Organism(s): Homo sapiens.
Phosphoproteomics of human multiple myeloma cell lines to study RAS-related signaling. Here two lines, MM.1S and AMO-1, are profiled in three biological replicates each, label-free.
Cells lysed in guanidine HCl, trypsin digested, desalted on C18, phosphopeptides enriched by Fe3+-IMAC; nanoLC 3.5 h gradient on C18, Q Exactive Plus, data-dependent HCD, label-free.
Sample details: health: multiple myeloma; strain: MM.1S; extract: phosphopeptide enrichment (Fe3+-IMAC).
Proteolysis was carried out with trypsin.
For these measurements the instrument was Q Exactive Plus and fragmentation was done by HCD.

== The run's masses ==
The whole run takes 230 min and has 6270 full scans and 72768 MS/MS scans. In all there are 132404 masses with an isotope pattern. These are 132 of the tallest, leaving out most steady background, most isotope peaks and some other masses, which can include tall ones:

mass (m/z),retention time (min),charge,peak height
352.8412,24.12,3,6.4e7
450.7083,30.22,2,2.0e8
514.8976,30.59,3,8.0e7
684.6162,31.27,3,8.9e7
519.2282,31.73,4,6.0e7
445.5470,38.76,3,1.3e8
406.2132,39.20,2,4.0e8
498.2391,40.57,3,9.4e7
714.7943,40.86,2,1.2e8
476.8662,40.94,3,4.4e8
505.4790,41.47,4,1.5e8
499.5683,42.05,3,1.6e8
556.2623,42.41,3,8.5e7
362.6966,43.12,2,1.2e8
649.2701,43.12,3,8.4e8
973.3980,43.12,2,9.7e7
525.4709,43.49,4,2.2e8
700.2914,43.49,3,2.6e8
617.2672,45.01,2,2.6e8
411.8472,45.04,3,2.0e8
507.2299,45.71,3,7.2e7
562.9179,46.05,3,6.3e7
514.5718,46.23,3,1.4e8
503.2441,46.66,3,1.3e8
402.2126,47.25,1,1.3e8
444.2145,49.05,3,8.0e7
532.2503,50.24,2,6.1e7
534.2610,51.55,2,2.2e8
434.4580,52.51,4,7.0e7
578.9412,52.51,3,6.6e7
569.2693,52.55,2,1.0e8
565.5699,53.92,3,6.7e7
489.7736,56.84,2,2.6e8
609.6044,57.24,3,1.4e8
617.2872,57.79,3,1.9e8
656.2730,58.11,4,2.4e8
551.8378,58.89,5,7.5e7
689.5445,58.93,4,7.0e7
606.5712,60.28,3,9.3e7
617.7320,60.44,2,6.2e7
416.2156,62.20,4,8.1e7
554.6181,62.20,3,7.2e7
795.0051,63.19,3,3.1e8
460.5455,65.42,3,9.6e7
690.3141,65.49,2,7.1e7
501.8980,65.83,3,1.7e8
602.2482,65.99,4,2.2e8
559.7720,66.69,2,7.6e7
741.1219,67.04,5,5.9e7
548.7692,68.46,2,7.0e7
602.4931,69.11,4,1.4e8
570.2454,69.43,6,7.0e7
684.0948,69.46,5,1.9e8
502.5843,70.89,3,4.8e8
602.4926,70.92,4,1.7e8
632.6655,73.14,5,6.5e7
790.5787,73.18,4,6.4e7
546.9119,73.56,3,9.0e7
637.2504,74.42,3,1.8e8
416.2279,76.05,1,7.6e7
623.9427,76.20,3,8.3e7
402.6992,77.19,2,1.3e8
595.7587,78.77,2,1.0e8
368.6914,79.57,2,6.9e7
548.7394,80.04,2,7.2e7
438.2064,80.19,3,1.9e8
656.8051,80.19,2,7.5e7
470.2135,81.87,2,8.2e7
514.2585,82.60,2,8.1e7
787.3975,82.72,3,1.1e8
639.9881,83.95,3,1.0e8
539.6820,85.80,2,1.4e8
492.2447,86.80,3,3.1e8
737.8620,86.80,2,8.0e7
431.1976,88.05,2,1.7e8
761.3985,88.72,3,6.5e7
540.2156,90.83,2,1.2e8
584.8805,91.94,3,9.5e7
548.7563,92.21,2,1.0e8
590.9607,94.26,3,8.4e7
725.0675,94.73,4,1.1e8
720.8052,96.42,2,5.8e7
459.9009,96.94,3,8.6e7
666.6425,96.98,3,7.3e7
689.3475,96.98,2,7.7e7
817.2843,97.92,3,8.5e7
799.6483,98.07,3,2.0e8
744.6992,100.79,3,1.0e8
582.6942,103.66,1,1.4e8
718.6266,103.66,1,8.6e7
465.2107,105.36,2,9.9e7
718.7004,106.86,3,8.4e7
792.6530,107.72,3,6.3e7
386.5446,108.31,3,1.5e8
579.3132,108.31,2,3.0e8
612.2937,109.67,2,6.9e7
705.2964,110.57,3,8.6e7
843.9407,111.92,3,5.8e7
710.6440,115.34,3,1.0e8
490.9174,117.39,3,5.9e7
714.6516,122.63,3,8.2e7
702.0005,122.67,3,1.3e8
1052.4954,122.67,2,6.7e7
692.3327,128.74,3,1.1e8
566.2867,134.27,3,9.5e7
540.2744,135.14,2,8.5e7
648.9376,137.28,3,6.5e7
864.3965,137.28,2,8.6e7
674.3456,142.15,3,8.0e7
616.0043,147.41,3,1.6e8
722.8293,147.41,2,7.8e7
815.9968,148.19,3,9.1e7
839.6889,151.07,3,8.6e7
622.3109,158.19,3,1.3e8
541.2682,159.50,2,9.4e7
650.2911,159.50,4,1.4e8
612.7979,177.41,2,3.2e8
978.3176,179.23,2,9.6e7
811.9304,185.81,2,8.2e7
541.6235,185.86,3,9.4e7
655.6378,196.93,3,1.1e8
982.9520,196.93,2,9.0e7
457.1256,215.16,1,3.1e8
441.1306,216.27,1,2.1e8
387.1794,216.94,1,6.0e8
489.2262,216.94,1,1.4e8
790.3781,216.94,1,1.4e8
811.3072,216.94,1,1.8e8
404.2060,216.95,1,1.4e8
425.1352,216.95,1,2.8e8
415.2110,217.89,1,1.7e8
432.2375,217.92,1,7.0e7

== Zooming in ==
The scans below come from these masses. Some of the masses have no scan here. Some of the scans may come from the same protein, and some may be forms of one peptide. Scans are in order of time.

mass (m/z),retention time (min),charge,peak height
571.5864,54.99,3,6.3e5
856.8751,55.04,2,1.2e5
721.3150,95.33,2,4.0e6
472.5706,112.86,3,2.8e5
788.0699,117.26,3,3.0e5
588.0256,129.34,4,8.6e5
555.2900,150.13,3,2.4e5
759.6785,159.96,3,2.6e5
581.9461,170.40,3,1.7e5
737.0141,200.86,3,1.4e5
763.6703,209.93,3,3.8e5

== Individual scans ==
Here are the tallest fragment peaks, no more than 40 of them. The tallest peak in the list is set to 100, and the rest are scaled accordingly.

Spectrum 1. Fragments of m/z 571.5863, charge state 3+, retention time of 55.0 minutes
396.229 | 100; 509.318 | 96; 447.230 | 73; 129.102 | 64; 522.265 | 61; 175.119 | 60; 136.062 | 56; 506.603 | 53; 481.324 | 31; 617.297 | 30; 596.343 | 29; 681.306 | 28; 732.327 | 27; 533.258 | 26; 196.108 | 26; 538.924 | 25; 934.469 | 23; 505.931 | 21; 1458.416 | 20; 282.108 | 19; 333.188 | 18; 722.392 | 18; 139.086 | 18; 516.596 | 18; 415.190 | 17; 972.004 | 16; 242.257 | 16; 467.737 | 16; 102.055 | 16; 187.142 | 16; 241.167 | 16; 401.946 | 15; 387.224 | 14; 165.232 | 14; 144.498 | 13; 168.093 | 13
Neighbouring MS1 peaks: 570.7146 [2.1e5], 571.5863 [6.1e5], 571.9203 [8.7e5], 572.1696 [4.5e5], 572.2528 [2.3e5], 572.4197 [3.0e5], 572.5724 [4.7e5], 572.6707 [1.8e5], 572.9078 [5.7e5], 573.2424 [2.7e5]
Match: VRGPVSGS(ph)PDSM(ox)NASR
Assignment confidence: 0.85
Ion assignments: 175.119 is y1+ | 333.188 is y3+ | 447.230 is y4+ | 467.737 is b10-H3PO4++ | 481.324 is a5+ | 509.318 is b5+ | 538.924 is p-H3PO4+++ | 617.297 is y6-CH4SO+ | 722.392 is b8-H3PO4+ | 732.327 is y7-CH4SO+ | 934.469 is b10-H3PO4+

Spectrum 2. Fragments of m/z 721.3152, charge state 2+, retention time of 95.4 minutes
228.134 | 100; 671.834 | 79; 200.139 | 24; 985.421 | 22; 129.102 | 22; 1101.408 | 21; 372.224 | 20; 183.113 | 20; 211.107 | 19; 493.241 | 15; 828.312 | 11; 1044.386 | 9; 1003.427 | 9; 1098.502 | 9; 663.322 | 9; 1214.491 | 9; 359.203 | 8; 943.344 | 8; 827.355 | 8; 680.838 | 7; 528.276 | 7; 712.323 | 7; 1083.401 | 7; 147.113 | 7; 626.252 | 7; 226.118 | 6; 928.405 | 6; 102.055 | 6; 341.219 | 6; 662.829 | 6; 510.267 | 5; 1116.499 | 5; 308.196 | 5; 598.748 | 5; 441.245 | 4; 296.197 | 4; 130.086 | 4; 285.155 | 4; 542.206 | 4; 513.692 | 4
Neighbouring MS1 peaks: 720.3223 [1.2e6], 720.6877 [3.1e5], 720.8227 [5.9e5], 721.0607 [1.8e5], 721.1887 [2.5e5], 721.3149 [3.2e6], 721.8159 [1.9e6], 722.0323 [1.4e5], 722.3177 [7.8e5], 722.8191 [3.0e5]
Match: LNLGTDSDSS(ph)PQK
Assignment confidence: 0.95
Ion assignments: 129.102 is y1-H2O+ | 130.086 is y1-NH3+ | 147.113 is y1+ | 200.139 is a2+ | 211.107 is b2-NH3+ | 226.118 is int PQ | 228.134 is b2+ | 285.155 is int NLG | 341.219 is b3+ | 372.224 is y3+ | 441.245 is y4-H3PO4+ | 513.692 is y9-H2O++ | 528.276 is y5-H3PO4+ | 542.206 is y10-H2O++ | 598.748 is y11-H2O++ | 626.252 is y5+ | 828.312 is y7+ | 943.344 is y8+ | 1003.427 is y10-H3PO4+ | 1044.386 is y9+ | 1083.401 is y10-H2O+ | 1101.408 is y10+ | 1214.491 is y11+

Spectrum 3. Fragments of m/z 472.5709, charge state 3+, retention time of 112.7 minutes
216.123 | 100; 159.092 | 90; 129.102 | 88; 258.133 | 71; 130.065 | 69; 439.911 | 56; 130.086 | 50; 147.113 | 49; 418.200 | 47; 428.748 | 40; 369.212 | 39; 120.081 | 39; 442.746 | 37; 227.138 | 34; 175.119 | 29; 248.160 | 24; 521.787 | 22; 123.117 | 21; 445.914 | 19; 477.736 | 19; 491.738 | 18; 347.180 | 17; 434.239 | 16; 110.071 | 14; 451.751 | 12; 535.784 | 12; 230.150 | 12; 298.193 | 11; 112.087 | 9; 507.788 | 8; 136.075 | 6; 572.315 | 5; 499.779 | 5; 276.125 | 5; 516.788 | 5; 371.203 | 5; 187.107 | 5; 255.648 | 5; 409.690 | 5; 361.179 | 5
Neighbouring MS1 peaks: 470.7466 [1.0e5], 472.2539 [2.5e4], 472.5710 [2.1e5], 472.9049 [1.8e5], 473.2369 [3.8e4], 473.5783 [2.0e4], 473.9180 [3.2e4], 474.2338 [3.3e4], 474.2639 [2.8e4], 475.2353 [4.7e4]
Match: RRGT(ph)GINFWTK
Assignment confidence: 0.99
Ion assignments: 112.087 is R-NH3 immonium | 120.081 is F immonium | 129.102 is y1-H2O+ | 130.086 is y1-NH3+ | 147.113 is y1+ | 159.092 is W immonium | 227.138 is b4-H3PO4++ | 230.150 is y2-H2O+ | 248.160 is y2+ | 255.648 is b5-H3PO4++ | 276.125 is b4++ | 361.179 is b6++ | 369.212 is b7-H3PO4++ | 409.690 is b7-NH3++ | 418.200 is b7++ | 434.239 is y3+ | 439.911 is p-H3PO4+++ | 442.746 is b8-H3PO4++ | 491.738 is b8++ | 535.784 is b9-H3PO4++

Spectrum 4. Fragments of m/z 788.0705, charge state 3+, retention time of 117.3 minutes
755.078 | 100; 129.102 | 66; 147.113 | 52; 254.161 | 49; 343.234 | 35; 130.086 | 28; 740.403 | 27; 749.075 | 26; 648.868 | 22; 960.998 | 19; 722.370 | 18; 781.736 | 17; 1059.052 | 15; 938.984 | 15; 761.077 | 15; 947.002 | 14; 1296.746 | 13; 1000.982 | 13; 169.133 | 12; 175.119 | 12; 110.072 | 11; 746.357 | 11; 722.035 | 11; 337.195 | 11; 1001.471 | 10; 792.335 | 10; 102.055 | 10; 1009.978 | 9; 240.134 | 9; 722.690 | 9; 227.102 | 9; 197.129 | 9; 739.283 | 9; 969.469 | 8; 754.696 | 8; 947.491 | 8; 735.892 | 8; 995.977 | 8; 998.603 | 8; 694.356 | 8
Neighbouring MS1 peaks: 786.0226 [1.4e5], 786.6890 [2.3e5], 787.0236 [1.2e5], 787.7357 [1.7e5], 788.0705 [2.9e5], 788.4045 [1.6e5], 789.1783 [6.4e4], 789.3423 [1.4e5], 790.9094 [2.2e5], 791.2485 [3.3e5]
Match: RPTS(ph)NGVVSSPNSTSRPTLPVK at M+1
Assignment confidence: 0.45
Close rivals: RPT(ph)SNGVVSSPNSTSRPTLPVK at M+1 (0.40)
The site of the modification is ambiguous.
Ion assignments for the first candidate: 129.102 is y1-H2O+ | 130.086 is y1-NH3+ | 147.113 is y1+ | 169.133 is int PV-CO | 197.129 is int PV | 254.161 is b2+ | 337.195 is b3-H2O+ | 343.234 is y3+ | 648.868 is y12++ | 694.356 is b7-H3PO4+ | 735.892 is y14++ | 755.078 is p-H3PO4+++ | 781.736 is p-H2O+++ | 792.335 is b7+ | 960.998 is b19-H3PO4++ | 998.603 is y9+ | 1000.982 is b19-H2O++ | 1001.471 is b19-NH3++ | 1009.978 is b19++ | 1059.052 is b21-H3PO4++ | 1296.746 is y12+

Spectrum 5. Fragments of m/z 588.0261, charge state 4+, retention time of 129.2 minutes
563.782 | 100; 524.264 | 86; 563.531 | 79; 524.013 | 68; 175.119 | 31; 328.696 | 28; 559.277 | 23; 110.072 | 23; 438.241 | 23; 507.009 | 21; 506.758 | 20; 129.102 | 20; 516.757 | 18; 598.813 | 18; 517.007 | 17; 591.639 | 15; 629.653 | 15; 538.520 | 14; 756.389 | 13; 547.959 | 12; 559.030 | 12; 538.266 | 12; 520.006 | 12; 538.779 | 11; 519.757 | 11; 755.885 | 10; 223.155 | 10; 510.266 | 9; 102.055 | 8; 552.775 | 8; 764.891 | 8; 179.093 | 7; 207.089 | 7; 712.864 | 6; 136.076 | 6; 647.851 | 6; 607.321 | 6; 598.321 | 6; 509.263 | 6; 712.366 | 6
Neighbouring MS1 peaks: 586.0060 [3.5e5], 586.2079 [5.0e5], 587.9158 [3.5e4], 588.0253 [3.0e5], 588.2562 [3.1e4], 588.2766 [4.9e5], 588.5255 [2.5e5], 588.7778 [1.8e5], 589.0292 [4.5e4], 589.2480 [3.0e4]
Match: TGSHNMLSEVANS(ph)REPIRDR
Assignment confidence: 0.60
Close rivals: TGS(ph)HNMLSEVANSREPIRDR (0.15); TGSHNMLS(ph)EVANSREPIRDR (0.10)
The site of the modification is ambiguous.
Ion assignments for the first candidate: 102.055 is E immonium | 110.072 is H immonium | 175.119 is y1+ | 328.696 is y5++ | 563.531 is p-H3PO4++++ | 563.782 is p-H3PO4++++ 13C | 598.321 is y10-H3PO4++ | 647.851 is y11-H3PO4++ | 712.366 is y12-H3PO4++ | 712.864 is y12-H3PO4++ 13C | 755.885 is y13-H3PO4++ | 756.389 is y13-H3PO4++ 13C

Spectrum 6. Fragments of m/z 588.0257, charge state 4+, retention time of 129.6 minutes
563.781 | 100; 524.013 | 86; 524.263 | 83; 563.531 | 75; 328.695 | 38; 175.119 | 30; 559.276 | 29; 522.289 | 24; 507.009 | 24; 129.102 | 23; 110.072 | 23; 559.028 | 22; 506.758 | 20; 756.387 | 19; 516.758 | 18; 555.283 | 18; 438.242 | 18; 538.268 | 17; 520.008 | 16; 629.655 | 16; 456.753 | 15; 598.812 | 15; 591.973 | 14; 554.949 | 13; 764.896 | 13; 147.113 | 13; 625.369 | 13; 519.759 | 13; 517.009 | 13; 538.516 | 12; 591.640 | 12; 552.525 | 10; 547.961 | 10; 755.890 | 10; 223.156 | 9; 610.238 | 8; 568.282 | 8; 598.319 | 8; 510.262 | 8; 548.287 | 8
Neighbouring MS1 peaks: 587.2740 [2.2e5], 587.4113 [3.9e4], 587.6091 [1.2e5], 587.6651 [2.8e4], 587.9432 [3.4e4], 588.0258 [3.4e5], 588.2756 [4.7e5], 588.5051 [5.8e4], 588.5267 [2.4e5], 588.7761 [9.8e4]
Match: TGSHNMLSEVANS(ph)REPIRDR
Assignment confidence: 0.30
Close rivals: TGS(ph)HNMLSEVANSREPIRDR (0.15); T(ph)GSHNMLSEVANSREPIRDR (0.10)
The site of the modification is ambiguous.
Ion assignments for the first candidate: 110.072 is H immonium | 175.119 is y1+ | 328.695 is y5++ | 563.531 is p-H3PO4++++ | 563.781 is p-H3PO4++++ 13C | 598.319 is y10-H3PO4++ | 610.238 is b6-H2O+ | 755.890 is y13-H3PO4++

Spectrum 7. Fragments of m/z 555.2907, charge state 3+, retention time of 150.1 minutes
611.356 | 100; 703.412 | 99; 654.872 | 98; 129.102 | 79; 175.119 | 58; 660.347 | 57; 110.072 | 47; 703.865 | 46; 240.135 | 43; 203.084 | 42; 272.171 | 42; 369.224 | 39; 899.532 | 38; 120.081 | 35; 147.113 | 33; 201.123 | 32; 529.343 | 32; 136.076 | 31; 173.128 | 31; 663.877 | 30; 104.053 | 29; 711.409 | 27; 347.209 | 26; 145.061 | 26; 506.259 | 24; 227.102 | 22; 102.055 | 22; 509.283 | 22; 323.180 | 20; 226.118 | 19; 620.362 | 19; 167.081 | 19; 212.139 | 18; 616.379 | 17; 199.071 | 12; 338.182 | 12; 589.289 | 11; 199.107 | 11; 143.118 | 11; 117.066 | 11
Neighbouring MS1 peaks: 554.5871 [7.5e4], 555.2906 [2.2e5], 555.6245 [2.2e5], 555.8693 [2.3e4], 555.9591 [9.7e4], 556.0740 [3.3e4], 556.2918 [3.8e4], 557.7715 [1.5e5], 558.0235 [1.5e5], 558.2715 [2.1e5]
Match: GSLSPRS(ph)PVSSLQIR
Assignment confidence: 0.98
Ion assignments: 117.066 is a2+ | 145.061 is b2+ | 173.128 is int SL-CO | 175.119 is y1+ | 201.123 is int SL | 240.135 is b3-H2O+ | 529.343 is y4+ | 611.356 is y11-H3PO4++ | 616.379 is y5+ | 654.872 is y12-H3PO4++ | 660.347 is y11++ | 703.412 is y6+ | 703.865 is y12++ | 899.532 is y8+

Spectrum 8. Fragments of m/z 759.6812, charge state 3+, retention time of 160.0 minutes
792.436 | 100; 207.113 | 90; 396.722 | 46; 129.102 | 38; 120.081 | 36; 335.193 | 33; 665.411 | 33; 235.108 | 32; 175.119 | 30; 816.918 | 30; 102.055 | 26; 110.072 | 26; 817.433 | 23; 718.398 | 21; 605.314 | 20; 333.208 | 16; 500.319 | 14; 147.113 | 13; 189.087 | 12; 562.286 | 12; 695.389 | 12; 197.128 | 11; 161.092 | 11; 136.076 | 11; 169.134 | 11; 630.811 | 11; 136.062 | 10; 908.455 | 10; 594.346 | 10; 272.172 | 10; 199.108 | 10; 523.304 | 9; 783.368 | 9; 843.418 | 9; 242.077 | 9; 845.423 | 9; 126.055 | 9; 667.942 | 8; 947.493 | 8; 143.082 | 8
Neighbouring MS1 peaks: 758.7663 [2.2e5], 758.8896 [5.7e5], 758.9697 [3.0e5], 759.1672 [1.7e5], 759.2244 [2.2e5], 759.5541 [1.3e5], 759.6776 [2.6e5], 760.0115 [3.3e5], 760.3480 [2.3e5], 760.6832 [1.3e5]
Match: SFENS(ph)PGDLGNSSLPTAGYKR
Assignment confidence: 0.85
Ion assignments: 102.055 is E immonium | 120.081 is F immonium | 136.076 is Y immonium | 175.119 is y1+ | 199.108 is int PT | 207.113 is a2+ | 235.108 is b2+ | 396.722 is y7++ | 523.304 is y4+ | 695.389 is y6+ | 792.436 is y7+ | 816.918 is y16++ | 908.455 is y18-H3PO4++

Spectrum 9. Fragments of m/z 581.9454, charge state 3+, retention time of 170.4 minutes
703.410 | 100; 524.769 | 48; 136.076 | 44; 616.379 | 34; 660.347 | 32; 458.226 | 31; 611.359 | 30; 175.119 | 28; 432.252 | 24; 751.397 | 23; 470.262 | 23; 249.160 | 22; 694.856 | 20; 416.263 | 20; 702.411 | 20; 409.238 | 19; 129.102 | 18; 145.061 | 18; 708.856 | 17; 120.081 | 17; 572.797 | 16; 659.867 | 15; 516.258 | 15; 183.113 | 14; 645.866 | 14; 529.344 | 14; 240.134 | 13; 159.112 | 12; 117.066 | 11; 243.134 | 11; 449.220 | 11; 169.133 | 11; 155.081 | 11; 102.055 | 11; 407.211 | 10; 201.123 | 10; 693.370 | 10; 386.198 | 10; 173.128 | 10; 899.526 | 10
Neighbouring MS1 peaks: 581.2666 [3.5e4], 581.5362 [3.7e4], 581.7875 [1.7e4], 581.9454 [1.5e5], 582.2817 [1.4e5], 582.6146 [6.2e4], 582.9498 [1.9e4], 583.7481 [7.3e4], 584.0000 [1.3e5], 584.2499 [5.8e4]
Against scan 7, this peptide measures about 79.96 Da heavier. The peaks in common include scan 7's b2+, y1+, y4+, y5+, y6+, y8+ and y11++.
Match: GSLS(ph)PRS(ph)PVSSLQIR
Assignment confidence: 0.99
Ion assignments: 117.066 is a2+ | 145.061 is b2+ | 173.128 is int SL-CO | 175.119 is y1+ | 183.113 is int SL-H2O | 201.123 is int SL | 240.134 is b3-H2O+ | 416.263 is y3+ | 524.769 is y9-H2O++ | 529.344 is y4+ | 611.359 is y11-H3PO4++ | 616.379 is y5+ | 660.347 is y11++ | 694.856 is y12-H3PO4++ | 703.410 is y6+ | 751.397 is y13-H3PO4++ | 899.526 is y8+

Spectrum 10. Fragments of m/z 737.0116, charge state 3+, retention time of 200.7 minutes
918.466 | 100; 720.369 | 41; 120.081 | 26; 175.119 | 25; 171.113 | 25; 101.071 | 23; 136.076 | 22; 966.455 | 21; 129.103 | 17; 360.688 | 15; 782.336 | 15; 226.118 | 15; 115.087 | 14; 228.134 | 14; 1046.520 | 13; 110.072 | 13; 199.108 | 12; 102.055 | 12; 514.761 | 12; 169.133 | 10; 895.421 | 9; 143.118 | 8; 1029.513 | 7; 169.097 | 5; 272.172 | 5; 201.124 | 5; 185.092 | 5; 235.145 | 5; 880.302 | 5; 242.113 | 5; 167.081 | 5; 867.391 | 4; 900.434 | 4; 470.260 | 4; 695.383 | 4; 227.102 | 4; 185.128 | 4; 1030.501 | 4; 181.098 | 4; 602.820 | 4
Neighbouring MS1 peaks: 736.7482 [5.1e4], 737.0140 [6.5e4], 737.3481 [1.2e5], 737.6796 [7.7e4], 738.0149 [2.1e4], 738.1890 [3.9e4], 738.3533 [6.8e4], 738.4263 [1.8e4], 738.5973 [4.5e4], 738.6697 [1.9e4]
Match: VYSSS(ph)EFLAVQPTPTFAER
Assignment confidence: 0.30
Close rivals: VYSS(ph)SEFLAVQPTPTFAER (0.30); VYS(ph)SSEFLAVQPTPTFAER (0.30)
The site of the modification is ambiguous.
Ion assignments for the first candidate: 101.071 is Q immonium | 102.055 is E immonium | 120.081 is F immonium | 136.076 is Y immonium | 143.118 is int AV-CO | 171.113 is int AV | 175.119 is y1+ | 181.098 is int PT-H2O | 185.128 is int LA | 199.108 is int PT | 226.118 is int QP | 228.134 is int VQ | 235.145 is a2+ | 360.688 is y6++ | 514.761 is y9-H2O++ | 720.369 is y6+ | 782.336 is b7-H3PO4+ | 880.302 is b7+ | 895.421 is b8-H3PO4+ | 918.466 is y8+ | 966.455 is b9-H3PO4+ | 1029.513 is y9-NH3+ | 1046.520 is y9+

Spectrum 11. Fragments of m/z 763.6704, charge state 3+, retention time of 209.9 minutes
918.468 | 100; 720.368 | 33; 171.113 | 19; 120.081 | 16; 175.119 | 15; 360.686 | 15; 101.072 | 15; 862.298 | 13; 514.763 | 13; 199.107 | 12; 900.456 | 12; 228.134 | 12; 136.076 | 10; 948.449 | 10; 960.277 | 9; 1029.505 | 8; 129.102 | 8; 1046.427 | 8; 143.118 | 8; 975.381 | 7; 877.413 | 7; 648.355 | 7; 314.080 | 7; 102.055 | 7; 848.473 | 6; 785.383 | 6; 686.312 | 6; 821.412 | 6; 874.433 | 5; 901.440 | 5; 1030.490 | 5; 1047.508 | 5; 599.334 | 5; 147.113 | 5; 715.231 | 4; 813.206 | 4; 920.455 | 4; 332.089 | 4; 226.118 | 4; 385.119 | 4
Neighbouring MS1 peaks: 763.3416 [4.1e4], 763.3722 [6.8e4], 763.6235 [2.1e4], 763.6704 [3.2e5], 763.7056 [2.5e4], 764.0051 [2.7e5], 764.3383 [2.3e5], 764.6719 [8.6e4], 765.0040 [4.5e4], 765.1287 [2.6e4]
Match: VYS(ph)S(ph)SEFLAVQPTPTFAER
Assignment confidence: 0.25
Close rivals: VYSS(ph)S(ph)EFLAVQPTPTFAER (0.20); VYS(ph)SS(ph)EFLAVQPTPTFAER (0.20); VY(ph)SSS(ph)EFLAVQPTPTFAER (0.10)
The site of the modification is ambiguous.
Ion assignments for the first candidate: 101.072 is Q immonium | 102.055 is E immonium | 120.081 is F immonium | 136.076 is Y immonium | 143.118 is int AV-CO | 171.113 is int AV | 175.119 is y1+ | 199.107 is int PT | 226.118 is int QP | 228.134 is int VQ | 360.686 is y6++ | 514.763 is y9-H2O++ | 715.231 is b6-H3PO4+ | 720.368 is y6+ | 813.206 is b6+ | 821.412 is y7+ | 862.298 is b7-H3PO4+ | 900.456 is y8-H2O+ | 901.440 is y8-NH3+ | 918.468 is y8+ | 960.277 is b7+ | 975.381 is b8-H3PO4+ | 1029.505 is y9-NH3+ | 1046.427 is b9-H3PO4+

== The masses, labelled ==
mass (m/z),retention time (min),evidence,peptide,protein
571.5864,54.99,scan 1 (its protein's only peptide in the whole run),VRGPVSGS(ph)PDSM(ox)NASR,IKBKB (rests on one peptide)
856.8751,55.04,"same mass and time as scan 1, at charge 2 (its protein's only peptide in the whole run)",VRGPVSGS(ph)PDSM(ox)NASR,IKBKB (rests on one peptide)
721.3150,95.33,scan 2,LNLGTDSDSS(ph)PQK,PKN1
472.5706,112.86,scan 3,RRGT(ph)GINFWTK,PPP1R12B
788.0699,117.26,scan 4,RPTS(ph)NGVVSSPNSTSRPTLPVK at M+1 (site uncertain),SZRD1
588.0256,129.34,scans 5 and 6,TGSHNMLSEVANS(ph)REPIRDR (site uncertain),PPP1R12B
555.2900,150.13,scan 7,GSLSPRS(ph)PVSSLQIR,MLLT10
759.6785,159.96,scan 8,SFENS(ph)PGDLGNSSLPTAGYKR,MLLT10
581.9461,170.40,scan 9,GSLS(ph)PRS(ph)PVSSLQIR,MLLT10
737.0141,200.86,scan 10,VYSSS(ph)EFLAVQPTPTFAER (site uncertain),MAST3
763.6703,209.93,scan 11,VYS(ph)S(ph)SEFLAVQPTPTFAER (only a guess),"MAST3, if the peptide is right"

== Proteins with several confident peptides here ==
- Scans 3 and 5: 2 peptides of Protein phosphatase 1 regulatory subunit 12B (PPP1R12B, O60237). These scans cover residues 445-464 and 805-815 of its 982 residues. Scan 6 may belong here too.
- Scans 7, 8 and 9: 2 peptides of Protein AF-10 (MLLT10, P55197). These scans cover residues 432-452 and 683-697 of its 1068 residues.